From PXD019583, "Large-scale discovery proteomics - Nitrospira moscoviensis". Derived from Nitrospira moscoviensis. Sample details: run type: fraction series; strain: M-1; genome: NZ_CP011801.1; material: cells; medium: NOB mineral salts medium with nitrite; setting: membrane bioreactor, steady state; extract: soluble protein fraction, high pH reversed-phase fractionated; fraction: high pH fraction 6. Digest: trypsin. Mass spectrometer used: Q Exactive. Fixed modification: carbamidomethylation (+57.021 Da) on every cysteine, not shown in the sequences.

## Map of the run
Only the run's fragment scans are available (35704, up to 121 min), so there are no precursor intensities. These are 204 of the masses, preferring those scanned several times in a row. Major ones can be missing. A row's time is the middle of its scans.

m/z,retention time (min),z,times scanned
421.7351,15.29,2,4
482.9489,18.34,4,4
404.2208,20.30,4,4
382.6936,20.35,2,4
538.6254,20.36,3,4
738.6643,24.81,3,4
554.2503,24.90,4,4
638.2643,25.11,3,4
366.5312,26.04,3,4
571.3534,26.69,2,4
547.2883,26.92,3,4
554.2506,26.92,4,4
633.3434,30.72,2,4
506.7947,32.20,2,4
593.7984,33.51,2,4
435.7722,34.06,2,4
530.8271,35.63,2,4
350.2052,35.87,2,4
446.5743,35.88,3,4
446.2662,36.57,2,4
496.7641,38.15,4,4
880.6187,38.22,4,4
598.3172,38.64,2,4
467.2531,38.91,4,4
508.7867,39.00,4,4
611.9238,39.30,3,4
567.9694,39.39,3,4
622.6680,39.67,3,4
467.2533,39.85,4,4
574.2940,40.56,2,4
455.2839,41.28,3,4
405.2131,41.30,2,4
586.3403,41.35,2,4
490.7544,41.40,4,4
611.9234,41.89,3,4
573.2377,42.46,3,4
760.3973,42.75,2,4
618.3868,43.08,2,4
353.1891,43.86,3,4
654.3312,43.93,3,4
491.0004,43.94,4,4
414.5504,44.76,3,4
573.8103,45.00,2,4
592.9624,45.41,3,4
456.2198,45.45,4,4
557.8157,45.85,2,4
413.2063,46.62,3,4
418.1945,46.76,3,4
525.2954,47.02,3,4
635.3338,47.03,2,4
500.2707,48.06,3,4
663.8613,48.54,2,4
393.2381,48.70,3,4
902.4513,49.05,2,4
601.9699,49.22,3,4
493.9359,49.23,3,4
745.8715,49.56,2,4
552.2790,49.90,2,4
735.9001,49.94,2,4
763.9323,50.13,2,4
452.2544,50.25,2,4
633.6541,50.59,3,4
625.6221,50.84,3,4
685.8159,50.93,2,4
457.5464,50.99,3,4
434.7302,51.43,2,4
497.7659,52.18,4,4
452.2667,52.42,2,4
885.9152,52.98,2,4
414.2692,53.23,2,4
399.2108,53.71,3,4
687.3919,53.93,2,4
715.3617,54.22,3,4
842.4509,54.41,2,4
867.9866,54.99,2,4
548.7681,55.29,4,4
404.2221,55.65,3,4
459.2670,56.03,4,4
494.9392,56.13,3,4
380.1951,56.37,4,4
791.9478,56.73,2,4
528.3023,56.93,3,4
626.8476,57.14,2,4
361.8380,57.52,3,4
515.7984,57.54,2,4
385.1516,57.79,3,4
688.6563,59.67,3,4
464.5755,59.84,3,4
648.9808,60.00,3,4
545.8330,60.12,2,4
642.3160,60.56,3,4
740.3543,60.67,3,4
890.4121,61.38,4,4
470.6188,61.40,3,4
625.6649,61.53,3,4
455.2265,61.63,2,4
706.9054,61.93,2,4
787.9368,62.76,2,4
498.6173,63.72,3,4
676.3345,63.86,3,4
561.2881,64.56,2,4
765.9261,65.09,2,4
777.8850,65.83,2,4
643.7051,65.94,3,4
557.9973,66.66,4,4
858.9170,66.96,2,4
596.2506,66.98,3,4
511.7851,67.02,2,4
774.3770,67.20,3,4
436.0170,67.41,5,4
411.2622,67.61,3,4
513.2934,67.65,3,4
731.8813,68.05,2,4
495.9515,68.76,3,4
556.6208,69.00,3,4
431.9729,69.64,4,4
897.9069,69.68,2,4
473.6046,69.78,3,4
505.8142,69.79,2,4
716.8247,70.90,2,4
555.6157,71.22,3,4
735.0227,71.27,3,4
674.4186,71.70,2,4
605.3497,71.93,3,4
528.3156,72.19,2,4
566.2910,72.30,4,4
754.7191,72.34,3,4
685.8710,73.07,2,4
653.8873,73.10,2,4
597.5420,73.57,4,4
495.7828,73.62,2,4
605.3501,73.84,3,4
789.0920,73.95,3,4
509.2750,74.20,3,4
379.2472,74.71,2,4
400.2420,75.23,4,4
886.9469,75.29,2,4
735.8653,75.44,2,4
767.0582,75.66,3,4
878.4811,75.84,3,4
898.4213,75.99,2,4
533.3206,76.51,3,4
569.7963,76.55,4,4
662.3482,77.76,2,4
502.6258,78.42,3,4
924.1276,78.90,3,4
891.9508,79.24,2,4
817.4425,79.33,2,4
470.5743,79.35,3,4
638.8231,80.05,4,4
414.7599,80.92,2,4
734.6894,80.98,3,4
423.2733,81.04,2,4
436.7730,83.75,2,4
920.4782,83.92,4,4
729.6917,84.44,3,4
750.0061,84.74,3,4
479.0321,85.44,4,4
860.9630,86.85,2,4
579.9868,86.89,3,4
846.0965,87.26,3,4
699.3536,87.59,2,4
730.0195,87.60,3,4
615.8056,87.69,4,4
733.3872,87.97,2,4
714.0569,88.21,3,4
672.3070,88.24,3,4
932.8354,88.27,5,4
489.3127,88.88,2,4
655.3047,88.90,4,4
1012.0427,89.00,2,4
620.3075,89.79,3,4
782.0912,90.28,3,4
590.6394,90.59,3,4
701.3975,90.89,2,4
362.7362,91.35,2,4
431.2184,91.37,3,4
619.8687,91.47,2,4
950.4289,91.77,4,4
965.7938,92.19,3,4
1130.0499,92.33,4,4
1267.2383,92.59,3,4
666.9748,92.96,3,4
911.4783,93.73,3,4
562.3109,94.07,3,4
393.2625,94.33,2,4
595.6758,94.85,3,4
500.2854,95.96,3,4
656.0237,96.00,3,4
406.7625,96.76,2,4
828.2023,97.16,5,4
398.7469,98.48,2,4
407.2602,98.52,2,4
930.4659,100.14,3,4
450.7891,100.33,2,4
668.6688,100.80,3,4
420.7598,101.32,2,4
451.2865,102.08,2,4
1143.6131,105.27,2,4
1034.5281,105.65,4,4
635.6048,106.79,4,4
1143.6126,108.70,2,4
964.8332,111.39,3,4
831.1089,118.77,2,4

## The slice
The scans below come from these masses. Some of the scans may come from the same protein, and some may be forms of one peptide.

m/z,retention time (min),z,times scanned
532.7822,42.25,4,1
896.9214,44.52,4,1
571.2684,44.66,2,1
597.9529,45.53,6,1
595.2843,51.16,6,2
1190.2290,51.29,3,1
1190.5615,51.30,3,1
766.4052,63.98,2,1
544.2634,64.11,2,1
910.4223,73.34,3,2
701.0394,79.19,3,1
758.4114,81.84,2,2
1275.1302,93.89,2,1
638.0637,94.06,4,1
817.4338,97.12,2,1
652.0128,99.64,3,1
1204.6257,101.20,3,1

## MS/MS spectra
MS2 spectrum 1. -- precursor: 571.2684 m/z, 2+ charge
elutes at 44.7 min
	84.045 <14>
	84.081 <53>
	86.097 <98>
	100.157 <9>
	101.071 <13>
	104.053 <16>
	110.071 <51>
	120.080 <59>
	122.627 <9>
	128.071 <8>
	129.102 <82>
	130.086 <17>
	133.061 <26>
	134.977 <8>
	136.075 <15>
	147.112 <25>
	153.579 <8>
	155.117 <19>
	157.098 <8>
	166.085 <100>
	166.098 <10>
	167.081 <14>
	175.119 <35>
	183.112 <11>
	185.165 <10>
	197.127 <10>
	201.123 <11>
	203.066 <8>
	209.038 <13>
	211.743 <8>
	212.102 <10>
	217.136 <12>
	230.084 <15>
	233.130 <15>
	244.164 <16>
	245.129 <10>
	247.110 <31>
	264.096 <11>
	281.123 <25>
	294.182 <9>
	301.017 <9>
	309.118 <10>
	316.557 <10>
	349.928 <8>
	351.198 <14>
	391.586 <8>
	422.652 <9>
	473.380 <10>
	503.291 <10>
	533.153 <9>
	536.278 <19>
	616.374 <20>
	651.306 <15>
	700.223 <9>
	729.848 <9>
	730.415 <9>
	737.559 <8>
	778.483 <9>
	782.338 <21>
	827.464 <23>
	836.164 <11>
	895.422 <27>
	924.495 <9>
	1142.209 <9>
Match: VM[Oxidation]IMDGGAGFK
Reliability: 0.99
Protein: Uncharacterized protein (NITMOv2_0181, A0A0K2G6M2)
Marked peaks: 86.097 [imm(L/I)] | 129.102 [y1-H2O] | 120.080 [imm(F)] | 84.081 [imm(K-NH3)] | 247.110 [b2] | 895.422 [y9] | 147.112 [y1] | 782.338 [y8] | 536.278 [y6] | 130.086 [y1-NH3] | 104.053 [imm(M)] | 651.306 [y7] | 351.198 [y3] | 183.112 [b2-CH4SO] | 294.182 [y2]

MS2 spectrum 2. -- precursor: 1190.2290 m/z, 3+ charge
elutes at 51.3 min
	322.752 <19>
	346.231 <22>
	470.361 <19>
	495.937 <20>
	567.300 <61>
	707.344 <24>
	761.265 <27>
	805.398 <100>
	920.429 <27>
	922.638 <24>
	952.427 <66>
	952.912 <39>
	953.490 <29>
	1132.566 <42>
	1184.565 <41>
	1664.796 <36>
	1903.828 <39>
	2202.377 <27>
Match: FVQALQHEHLTCAKPGCGGPMDVIDHTPHSAR via the M+2 peak
Reliability: 0.60
Protein: Uncharacterized protein (NITMOv2_4087, A0A0K2GHZ4), if the peptide is right
Marked peaks: 805.398 [y7] | 952.427 [y18(2+)] | 567.300 [y5] | 1132.566 [y10] | 1903.828 [y18] | 953.490 [b8] | 920.429 [y8]

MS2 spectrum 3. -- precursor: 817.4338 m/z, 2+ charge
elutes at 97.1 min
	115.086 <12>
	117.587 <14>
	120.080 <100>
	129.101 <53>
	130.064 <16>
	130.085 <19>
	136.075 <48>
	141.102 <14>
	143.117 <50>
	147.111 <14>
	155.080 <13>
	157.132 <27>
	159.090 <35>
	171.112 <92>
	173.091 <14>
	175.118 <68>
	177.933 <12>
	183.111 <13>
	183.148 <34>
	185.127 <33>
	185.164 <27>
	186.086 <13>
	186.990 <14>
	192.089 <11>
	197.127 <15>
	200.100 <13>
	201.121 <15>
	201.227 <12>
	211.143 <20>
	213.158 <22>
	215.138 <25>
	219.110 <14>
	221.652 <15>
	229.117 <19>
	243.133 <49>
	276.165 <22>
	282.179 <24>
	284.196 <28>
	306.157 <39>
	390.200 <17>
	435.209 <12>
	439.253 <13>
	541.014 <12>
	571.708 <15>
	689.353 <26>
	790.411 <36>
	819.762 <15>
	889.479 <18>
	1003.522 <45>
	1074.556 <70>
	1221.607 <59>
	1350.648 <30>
Match: AVLEFANVELLEMR
Reliability: 0.99
Protein: DUF155 domain-containing protein (NITMOv2_4718, A0A0K2GKD1)
Marked peaks: 120.080 [imm(F)] | 171.112 [b2] | 1074.556 [y9] | 175.118 [y1] | 1221.607 [y10] | 143.117 [a2] | 243.133 [internal-LE] | 1003.522 [y8] | 306.157 [y2] | 790.411 [y6] | 1350.648 [y11] | 284.196 [b3] | 185.164 [internal-VL-CO] | 215.138 [internal-LE-CO] | 213.158 [internal-VL] | 229.117 [internal-VE] | 889.479 [y7] | 390.200 [internal-LEF] | 201.121 [internal-VE-CO] | 219.110 [internal-FA] | 186.086 [internal-AN]

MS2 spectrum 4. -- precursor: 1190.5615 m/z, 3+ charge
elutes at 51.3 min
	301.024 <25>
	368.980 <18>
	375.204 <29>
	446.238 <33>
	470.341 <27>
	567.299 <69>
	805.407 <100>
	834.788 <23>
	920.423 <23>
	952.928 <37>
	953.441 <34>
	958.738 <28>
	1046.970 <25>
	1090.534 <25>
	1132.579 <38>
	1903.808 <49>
Match: FVQALQHEHLTCAKPGCGGPMDVIDHTPHSAR via the M+3 peak
Reliability: 0.60
Protein: Uncharacterized protein (NITMOv2_4087, A0A0K2GHZ4), if the peptide is right
Marked peaks: 805.407 [y7] | 567.299 [y5] | 1903.808 [y18] | 1132.579 [y10] | 446.238 [b4] | 375.204 [b3] | 1090.534 [b9] | 920.423 [y8]

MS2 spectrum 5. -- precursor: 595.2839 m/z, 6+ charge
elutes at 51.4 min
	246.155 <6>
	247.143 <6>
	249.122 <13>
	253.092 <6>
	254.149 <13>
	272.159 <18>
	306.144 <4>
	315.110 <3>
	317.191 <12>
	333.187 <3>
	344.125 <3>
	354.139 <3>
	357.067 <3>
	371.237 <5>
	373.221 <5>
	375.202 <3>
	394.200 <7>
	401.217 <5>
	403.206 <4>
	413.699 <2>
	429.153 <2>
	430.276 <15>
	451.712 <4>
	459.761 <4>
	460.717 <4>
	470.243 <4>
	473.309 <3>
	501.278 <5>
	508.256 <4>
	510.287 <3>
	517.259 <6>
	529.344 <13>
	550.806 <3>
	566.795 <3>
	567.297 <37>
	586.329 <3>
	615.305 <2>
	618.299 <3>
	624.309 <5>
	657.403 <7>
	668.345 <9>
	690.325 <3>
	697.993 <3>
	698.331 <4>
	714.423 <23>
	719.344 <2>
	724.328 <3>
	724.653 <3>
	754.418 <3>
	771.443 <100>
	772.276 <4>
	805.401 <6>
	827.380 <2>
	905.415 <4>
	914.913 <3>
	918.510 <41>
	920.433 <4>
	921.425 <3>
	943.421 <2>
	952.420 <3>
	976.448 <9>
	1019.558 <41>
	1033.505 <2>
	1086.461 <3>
Match: FVQALQHEHLTCAKPGCGGPMDVIDHTPHSAR
Reliability: 0.90
Protein: Uncharacterized protein (NITMOv2_4087, A0A0K2GHZ4)
Marked peaks: 567.297 [y5] | 668.345 [y6] | 394.200 [y7-H2O(2+)] | 247.143 [b2] | 246.155 [y2] | 805.401 [y7] | 517.259 [y9(2+)] | 624.309 [y11(2+)] | 460.717 [y8(2+)] | 920.433 [y8] | 698.331 [b19(3+)+i] | 403.206 [y7(2+)] | 508.256 [y9-H2O(2+)] | 451.712 [y8-H2O(2+)] | 470.243 [y4] | 375.202 [b3] | 333.187 [y3] | 952.420 [y18(2+)] | 566.795 [y10(2+)] | 344.125 [internal-PMD] | 354.139 [internal-DHT] | 697.993 [b19(3+)] | 315.110 [internal-PGC] | 724.328 [b12-NH3(2+)] | 921.425 [b25(3+)] | 429.153 [internal-PGCGG] | 1033.505 [y9] | 615.305 [y11-H2O(2+)] | 943.421 [y18-H2O(2+)]

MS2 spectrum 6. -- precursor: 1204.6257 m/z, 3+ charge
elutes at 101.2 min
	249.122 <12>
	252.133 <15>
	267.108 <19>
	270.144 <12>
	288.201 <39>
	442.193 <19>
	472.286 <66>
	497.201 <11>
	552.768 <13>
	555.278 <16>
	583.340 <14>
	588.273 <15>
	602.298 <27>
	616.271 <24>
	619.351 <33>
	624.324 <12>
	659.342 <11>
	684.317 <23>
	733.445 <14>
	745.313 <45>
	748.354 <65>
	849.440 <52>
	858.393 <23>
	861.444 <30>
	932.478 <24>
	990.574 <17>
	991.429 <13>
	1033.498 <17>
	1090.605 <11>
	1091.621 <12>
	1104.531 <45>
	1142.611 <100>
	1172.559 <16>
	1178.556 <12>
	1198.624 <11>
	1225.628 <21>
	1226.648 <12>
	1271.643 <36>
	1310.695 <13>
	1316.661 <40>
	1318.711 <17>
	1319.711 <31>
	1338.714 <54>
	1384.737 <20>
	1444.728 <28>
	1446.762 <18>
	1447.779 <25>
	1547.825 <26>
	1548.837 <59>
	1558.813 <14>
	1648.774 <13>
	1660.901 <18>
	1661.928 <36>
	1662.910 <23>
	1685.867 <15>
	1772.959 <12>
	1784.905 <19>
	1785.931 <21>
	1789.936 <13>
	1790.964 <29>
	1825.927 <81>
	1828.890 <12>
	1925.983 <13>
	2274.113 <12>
Match: LVGADPDHDLAVLQIQVPESQLEPLAIGSSNDLR via the M+2 peak
Reliability: 0.85
Protein: Peptidase S1C, HtrA family (NITMOv2_0799, A0A0K2G8P6)
Marked peaks: 1142.611 [y11] | 1825.927 [y17] | 748.354 [y7] | 1104.531 [b11] | 1316.661 [b13] | 288.201 [y2] | 1271.643 [y12] | 861.444 [y8] | 1444.728 [b14] | 602.298 [b12(2+)] | 932.478 [y9] | 684.317 [internal-PESQLE] | 1225.628 [b23-H2O(2+)] | 1384.737 [y13] | 442.193 [internal-PESQ] | 1033.498 [b10] | 555.278 [internal-PESQL] | 1685.867 [b16] | 552.768 [b11(2+)]

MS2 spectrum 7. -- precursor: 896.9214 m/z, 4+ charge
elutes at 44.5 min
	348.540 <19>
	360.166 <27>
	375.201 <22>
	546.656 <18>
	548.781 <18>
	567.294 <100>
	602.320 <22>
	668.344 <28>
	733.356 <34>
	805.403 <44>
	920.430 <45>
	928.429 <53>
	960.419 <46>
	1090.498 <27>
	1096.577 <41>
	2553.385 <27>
Match: FVQALQHEHLTCAKPGCGGPM[Oxidation]DVIDHTPHSAR via the M+2 peak
Reliability: 0.50
Other possibilities: FVQALQHEHLTCAKP[Oxidation]GCGGPMDVIDHTPHSAR via the M+2 peak (0.05)
Localization is not certain.
Protein: Uncharacterized protein (NITMOv2_4087, A0A0K2GHZ4), if the peptide is right
Marked peaks under the best match: 567.294 [y5] | 928.429 [y18-CH4SO(2+)] | 960.419 [y18(2+)] | 920.430 [y8] | 805.403 [y7] | 668.344 [y6] | 360.166 [internal-CAK] | 375.201 [b3] | 602.320 [b10(2+)]

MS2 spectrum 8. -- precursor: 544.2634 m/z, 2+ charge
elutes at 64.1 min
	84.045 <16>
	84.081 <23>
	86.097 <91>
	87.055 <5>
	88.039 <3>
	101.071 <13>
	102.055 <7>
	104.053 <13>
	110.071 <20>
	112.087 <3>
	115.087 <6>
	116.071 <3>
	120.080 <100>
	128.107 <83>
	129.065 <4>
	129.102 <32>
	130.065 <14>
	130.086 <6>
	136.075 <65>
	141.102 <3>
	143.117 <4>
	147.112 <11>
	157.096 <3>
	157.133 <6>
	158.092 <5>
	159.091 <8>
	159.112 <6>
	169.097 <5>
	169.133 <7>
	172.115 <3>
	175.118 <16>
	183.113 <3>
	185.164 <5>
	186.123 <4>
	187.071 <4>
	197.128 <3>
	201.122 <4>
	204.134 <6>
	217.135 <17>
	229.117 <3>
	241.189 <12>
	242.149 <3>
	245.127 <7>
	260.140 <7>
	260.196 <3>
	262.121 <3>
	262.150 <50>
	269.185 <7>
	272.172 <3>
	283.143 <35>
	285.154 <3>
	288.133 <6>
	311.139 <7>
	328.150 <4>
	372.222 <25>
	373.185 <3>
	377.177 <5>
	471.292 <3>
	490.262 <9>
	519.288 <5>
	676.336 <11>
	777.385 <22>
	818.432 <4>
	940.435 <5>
Match: FYTWLDSR
Reliability: 0.99
Protein: Quinol-cytochrome c reductase, fused cytochrome b/c subunit (qcrB, A0A0K2GHJ9)
Marked peaks: 120.080 [imm(F)] | 86.097 [imm(L/I)] | 136.075 [imm(Y)] | 262.150 [y2] | 283.143 [a2] | 777.385 [y6] | 175.118 [y1] | 676.336 [y5] | 490.262 [y4] | 159.091 [imm(W)] | 245.127 [y2-NH3] | 260.140 [internal-TW-CO] | 311.139 [b2] | 288.133 [internal-TW] | 377.177 [y3] | 158.092 [y1-NH3] | 940.435 [y7] | 201.122 [internal-LD-CO] | 112.087 [imm(R-NH3)] | 88.039 [imm(D)] | 229.117 [internal-LD]

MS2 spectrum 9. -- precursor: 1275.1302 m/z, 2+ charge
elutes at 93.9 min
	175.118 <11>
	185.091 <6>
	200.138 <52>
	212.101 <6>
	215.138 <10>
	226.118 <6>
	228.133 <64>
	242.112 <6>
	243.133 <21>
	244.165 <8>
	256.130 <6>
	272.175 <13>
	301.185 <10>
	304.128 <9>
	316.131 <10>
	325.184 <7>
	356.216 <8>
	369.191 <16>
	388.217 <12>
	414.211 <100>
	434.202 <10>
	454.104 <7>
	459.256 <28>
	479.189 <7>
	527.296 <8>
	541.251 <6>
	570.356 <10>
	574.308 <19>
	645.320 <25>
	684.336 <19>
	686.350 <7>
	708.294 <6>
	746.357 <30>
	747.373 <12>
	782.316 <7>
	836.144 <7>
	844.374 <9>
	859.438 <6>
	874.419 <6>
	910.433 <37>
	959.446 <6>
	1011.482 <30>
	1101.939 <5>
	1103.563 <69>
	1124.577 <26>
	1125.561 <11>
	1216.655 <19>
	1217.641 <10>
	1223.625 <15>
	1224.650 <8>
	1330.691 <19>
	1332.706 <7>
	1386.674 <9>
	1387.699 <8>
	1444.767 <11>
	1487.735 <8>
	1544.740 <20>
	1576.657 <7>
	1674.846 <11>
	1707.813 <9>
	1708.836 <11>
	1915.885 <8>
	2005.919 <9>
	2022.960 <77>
Match: NIWIPSMYGTYVITPEHLSGDR
Reliability: 0.90
Protein: Uncharacterized protein (NITMOv2_0186, A0A0K2G6M7)
Marked peaks: 414.211 [b3] | 2022.960 [y18] | 228.133 [b2] | 200.138 [a2] | 910.433 [y8] | 1011.482 [y9] | 1124.577 [y10] | 1544.740 [y14] | 684.336 [y6] | 1223.625 [y11] | 175.118 [y1] | 316.131 [internal-PSM] | 434.202 [y4] | 215.138 [internal-IT] | 1386.674 [y12] | 1707.813 [y15] | 2005.919 [y18-NH3] | 527.296 [b4] | 1487.735 [y13] | 185.091 [internal-PS]

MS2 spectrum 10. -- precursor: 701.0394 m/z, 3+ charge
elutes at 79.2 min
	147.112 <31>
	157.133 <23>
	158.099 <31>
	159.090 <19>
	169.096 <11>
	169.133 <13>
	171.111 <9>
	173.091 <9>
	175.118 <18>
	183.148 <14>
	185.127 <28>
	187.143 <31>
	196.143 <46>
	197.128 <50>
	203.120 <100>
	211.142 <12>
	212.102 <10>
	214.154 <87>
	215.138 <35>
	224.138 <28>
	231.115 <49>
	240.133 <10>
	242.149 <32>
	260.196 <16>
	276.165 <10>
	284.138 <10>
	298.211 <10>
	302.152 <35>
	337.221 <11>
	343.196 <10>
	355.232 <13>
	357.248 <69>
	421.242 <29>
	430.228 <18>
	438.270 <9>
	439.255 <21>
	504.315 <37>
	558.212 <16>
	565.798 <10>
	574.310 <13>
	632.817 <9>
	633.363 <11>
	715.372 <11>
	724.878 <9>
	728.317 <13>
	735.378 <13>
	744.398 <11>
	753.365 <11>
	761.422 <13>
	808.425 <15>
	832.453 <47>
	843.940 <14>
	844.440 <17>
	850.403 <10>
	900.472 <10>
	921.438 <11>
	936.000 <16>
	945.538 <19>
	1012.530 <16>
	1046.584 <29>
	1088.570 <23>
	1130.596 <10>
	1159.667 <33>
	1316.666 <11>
Match: MVALASVLADGVREEHYLK
Reliability: 0.99
Protein: L-2-hydroxyglutarate oxidase (NITMOv2_3317, A0A0K2GFH2)
Marked peaks: 203.120 [a2] | 231.115 [b2] | 302.152 [b3] | 147.112 [y1] | 844.440 [y15(2+)+i] | 260.196 [y2] | 936.000 [y17(2+)] | 808.425 [y14(2+)] | 843.940 [y15(2+)] | 355.232 [internal-VALA] | 715.372 [y12(2+)] | 284.138 [b3-H2O] | 565.798 [y9(2+)] | 1130.596 [y9] | 343.196 [internal-ALAS]

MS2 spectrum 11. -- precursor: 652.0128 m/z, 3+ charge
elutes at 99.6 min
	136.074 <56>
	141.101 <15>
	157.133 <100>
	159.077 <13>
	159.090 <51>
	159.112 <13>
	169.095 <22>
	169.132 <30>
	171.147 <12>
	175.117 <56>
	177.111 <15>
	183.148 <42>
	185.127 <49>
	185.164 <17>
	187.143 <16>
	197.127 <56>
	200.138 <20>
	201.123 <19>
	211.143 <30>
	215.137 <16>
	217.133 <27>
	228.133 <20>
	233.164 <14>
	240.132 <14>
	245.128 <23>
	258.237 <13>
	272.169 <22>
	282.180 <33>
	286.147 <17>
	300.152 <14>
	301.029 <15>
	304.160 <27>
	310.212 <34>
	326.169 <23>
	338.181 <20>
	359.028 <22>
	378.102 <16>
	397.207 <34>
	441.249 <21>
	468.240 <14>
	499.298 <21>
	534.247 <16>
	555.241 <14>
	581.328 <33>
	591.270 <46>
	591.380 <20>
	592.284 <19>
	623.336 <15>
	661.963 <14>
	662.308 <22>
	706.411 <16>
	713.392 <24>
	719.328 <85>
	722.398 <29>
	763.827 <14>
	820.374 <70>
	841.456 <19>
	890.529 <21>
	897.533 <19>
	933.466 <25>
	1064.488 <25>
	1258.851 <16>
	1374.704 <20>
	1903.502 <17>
Match: AIDPLAPVIMLTGAGTEER
Reliability: 0.99
Protein: Two-component response regulator (NITMOv2_3264, A0A0K2GFM9)
Marked peaks: 157.133 [a2] | 719.328 [y7] | 820.374 [y8] | 175.117 [y1] | 185.127 [b2] | 591.270 [y5] | 310.212 [internal-PVI] | 397.207 [b4] | 282.180 [internal-PLA] | 581.328 [b6] | 304.160 [y2] | 933.466 [y9] | 1064.488 [y10] | 326.169 [internal-IDP] | 662.308 [y6] | 441.249 [internal-PVIM] | 890.529 [b9] | 591.380 [internal-PLAPVI] | 286.147 [y2-H2O] | 534.247 [y4] | 300.152 [b3]

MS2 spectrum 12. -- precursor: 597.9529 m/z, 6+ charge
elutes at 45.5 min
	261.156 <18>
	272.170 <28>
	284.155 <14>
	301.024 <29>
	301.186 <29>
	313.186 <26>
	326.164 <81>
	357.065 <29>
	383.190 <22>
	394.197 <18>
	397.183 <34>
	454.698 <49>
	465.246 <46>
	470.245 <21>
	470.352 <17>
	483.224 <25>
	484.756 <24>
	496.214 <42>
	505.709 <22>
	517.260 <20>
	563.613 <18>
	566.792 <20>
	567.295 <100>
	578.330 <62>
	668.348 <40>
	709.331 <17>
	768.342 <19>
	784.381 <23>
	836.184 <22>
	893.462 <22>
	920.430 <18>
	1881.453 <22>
Relative to scan 5, the neutral mass is about 16.01 Da heavier. Recurring here: that scan's y4, y5, y6, y8, y9(2+) and y10(2+).
Match: FVQALQHEHLTCAKPGCGGPM[Oxidation]DVIDHTPHSAR
Reliability: 0.60
Protein: Uncharacterized protein (NITMOv2_4087, A0A0K2GHZ4), if the peptide is right
Marked peaks: 567.295 [y5] | 326.164 [y6-NH3(2+)] | 465.246 [internal-VIDH] | 668.348 [y6] | 313.186 [internal-QAL] | 470.245 [y4] | 566.792 [y10(2+)] | 517.260 [y9(2+)] | 394.197 [y7-H2O(2+)] | 920.430 [y8] | 284.155 [y5(2+)]

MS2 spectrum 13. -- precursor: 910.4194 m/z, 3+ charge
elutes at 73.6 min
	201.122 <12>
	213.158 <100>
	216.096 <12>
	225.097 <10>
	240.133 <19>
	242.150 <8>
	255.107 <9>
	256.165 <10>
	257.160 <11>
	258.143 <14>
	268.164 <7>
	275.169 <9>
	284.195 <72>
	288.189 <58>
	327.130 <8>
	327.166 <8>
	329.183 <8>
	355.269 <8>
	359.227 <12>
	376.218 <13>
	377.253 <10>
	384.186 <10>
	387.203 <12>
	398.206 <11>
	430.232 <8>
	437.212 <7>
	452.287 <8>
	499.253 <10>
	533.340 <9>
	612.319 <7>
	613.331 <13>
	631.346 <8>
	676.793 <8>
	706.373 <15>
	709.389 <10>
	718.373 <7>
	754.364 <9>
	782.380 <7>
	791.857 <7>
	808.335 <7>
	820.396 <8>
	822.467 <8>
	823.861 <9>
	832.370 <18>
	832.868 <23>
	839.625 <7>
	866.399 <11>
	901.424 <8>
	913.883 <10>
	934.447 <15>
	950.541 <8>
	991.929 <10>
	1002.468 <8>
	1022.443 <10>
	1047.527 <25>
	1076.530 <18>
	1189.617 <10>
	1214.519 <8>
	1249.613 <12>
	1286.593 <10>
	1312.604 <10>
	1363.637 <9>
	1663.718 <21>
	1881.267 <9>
Match: no confident match

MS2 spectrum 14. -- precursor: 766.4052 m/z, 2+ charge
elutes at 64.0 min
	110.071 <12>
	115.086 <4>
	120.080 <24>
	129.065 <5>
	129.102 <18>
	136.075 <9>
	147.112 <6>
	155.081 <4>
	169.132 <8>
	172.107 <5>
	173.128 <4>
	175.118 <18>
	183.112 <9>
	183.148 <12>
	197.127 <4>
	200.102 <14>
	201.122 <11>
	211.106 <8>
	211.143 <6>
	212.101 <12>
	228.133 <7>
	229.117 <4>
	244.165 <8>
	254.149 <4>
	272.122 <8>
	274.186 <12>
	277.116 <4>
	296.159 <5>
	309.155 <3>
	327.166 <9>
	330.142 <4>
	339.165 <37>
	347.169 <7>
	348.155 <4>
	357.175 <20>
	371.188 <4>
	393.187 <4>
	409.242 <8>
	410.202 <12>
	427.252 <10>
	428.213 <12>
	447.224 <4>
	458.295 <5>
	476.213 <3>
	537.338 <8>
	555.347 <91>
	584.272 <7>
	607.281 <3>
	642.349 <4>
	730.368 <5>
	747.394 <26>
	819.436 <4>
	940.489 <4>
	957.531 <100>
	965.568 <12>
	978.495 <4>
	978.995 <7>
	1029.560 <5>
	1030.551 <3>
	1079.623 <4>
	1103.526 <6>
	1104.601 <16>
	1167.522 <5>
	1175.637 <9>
Match: TSTVNPLLVVDAM[Oxidation]R
Reliability: 0.90
Protein: L-2-hydroxyglutarate oxidase (NITMOv2_3317, A0A0K2GFH2)
Marked peaks: 175.118 [y1] | 965.568 [y9-CH4SO] | 272.122 [b3-H2O] | 1029.560 [y9] | 393.187 [y3] | 642.349 [y6-CH4SO] | 819.436 [y7] | 371.188 [b4-H2O] | 607.281 [y5]

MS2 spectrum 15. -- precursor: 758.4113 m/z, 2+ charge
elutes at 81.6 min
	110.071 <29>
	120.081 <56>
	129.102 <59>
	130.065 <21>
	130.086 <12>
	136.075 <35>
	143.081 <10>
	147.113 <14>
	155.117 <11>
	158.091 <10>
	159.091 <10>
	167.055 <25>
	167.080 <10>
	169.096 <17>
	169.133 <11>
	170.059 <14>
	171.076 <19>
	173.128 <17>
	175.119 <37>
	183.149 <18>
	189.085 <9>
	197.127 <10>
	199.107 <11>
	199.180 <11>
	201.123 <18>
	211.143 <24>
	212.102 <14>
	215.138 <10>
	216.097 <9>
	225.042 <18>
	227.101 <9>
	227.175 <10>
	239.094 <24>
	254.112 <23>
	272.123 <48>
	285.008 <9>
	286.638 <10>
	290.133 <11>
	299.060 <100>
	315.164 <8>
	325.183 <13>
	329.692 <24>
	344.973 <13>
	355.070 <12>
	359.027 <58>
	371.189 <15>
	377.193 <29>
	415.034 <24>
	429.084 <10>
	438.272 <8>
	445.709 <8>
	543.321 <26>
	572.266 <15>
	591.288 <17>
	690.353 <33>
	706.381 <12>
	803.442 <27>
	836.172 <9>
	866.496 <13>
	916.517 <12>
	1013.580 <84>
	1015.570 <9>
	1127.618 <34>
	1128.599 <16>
Against scan 14, this peptide measures about 15.99 Da lighter. The peaks in common include that scan's y1. Shifted by that mass: scan 14's y3 to 377.193, y5 to 591.288, y7 to 803.442, y9 to 1013.580.
Match: TSTVNPLLVVDAMR
Reliability: 0.99
Protein: L-2-hydroxyglutarate oxidase (NITMOv2_3317, A0A0K2GFH2)
Marked peaks: 1013.580 [y9] | 272.123 [b3-H2O] | 175.119 [y1] | 1127.618 [y10] | 690.353 [y6] | 377.193 [y3] | 803.442 [y7] | 171.076 [b2-H2O] | 591.288 [y5] | 371.189 [b4-H2O] | 325.183 [internal-NPL] | 916.517 [y8] | 290.133 [b3] | 158.091 [y1-NH3] | 189.085 [b2] | 315.164 [internal-TVN]

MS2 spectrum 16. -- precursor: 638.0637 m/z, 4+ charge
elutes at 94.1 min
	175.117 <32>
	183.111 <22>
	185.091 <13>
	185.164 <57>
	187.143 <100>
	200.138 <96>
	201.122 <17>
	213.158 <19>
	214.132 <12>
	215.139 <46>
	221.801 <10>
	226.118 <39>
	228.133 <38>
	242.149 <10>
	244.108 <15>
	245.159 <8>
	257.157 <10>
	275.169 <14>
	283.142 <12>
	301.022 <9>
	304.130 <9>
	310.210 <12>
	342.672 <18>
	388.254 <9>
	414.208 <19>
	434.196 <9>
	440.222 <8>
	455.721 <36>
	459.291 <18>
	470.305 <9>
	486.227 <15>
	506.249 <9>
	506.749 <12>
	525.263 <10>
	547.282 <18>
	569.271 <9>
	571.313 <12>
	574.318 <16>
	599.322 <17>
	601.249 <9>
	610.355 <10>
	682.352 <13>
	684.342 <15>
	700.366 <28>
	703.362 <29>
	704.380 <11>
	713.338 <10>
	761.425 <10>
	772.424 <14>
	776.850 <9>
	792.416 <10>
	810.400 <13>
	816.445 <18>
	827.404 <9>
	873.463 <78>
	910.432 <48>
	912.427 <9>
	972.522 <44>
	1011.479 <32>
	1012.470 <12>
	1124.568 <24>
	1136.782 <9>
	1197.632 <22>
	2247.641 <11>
The same neutral mass as scan 9, in a different charge state and at about the same time. Recurring here: scan 9's b2, b3, y1, y4, y6, y8, y9 and y10.
Match: NIWIPSMYGTYVITPEHLSGDR
Reliability: 0.90
Protein: Uncharacterized protein (NITMOv2_0186, A0A0K2G6M7)
Marked peaks: 200.138 [a2] | 910.432 [y8] | 228.133 [b2] | 455.721 [y8(2+)] | 1011.479 [y9] | 175.117 [y1] | 1124.568 [y10] | 414.208 [b3] | 547.282 [y5] | 342.672 [y6(2+)] | 684.342 [y6] | 434.196 [y4] | 506.249 [y9(2+)]

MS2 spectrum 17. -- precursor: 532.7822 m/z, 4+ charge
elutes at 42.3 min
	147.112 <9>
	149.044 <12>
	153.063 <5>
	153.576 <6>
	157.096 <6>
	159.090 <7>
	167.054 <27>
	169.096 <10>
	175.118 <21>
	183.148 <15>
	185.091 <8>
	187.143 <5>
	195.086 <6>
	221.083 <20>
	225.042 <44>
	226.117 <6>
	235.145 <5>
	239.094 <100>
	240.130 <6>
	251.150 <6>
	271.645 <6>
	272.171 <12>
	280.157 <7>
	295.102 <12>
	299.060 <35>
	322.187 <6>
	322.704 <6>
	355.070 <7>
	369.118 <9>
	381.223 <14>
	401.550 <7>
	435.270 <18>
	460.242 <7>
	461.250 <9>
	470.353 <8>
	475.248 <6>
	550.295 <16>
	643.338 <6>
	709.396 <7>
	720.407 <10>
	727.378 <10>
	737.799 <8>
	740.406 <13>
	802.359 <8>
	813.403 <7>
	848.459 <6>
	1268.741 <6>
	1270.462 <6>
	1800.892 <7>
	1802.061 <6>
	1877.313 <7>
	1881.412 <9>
Match: KGHHVLTANHGQQGIDLFR
Reliability: 0.90
Protein: Two-component response regulator (NITMOv2_3264, A0A0K2GFM9)
Marked peaks: 175.118 [y1] | 435.270 [y3] | 550.295 [y4] | 169.096 [b2-NH3] | 720.407 [y6] | 460.242 [b4] | 280.157 [b5(2+)] | 848.459 [y7] | 322.187 [y2] | 271.645 [b5-NH3(2+)]

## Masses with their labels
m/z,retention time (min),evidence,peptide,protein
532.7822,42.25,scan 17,KGHHVLTANHGQQGIDLFR,Two-component response regulator (A0A0K2GFM9)
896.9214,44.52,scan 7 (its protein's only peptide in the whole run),FVQALQHEHLTCAKPGCGGPM[Oxidation]DVIDHTPHSAR via the M+2 peak (uncertain),"Uncharacterized protein (A0A0K2GHZ4), if the peptide is right (rests on one peptide)"
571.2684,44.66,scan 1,VM[Oxidation]IMDGGAGFK,Uncharacterized protein (A0A0K2G6M2)
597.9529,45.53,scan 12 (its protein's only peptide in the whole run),FVQALQHEHLTCAKPGCGGPM[Oxidation]DVIDHTPHSAR (uncertain),"Uncharacterized protein (A0A0K2GHZ4), if the peptide is right (rests on one peptide)"
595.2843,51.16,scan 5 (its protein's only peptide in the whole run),FVQALQHEHLTCAKPGCGGPMDVIDHTPHSAR,Uncharacterized protein (A0A0K2GHZ4) (rests on one peptide)
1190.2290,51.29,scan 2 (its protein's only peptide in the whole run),FVQALQHEHLTCAKPGCGGPMDVIDHTPHSAR via the M+2 peak (uncertain),"Uncharacterized protein (A0A0K2GHZ4), if the peptide is right (rests on one peptide)"
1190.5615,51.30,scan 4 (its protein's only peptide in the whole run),FVQALQHEHLTCAKPGCGGPMDVIDHTPHSAR via the M+3 peak (uncertain),"Uncharacterized protein (A0A0K2GHZ4), if the peptide is right (rests on one peptide)"
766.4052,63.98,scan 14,TSTVNPLLVVDAM[Oxidation]R,L-2-hydroxyglutarate oxidase (A0A0K2GFH2)
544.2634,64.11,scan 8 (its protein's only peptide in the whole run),FYTWLDSR,qcrB (rests on one peptide)
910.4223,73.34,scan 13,no label,-
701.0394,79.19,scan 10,MVALASVLADGVREEHYLK,L-2-hydroxyglutarate oxidase (A0A0K2GFH2)
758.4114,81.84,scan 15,TSTVNPLLVVDAMR,L-2-hydroxyglutarate oxidase (A0A0K2GFH2)
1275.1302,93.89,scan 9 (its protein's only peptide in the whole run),NIWIPSMYGTYVITPEHLSGDR,Uncharacterized protein (A0A0K2G6M7) (rests on one peptide)
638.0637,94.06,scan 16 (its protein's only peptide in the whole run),NIWIPSMYGTYVITPEHLSGDR,Uncharacterized protein (A0A0K2G6M7) (rests on one peptide)
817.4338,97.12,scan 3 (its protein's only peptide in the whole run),AVLEFANVELLEMR,DUF155 domain-containing protein (A0A0K2GKD1) (rests on one peptide)
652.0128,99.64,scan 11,AIDPLAPVIMLTGAGTEER,Two-component response regulator (A0A0K2GFM9)
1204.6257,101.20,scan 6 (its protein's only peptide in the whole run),LVGADPDHDLAVLQIQVPESQLEPLAIGSSNDLR via the M+2 peak,"Peptidase S1C, HtrA family (A0A0K2G8P6) (rests on one peptide)"

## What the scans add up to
- Scans 10, 14 and 15: 2 peptides of L-2-hydroxyglutarate oxidase (NITMOv2_3317, A0A0K2GFH2). These scans cover residues 145-158 and 321-339 of its 399 residues.
- Scans 11 and 17: 2 peptides of Two-component response regulator (NITMOv2_3264, A0A0K2GFM9). These scans cover residues 25-43 and 70-88 of its 132 residues.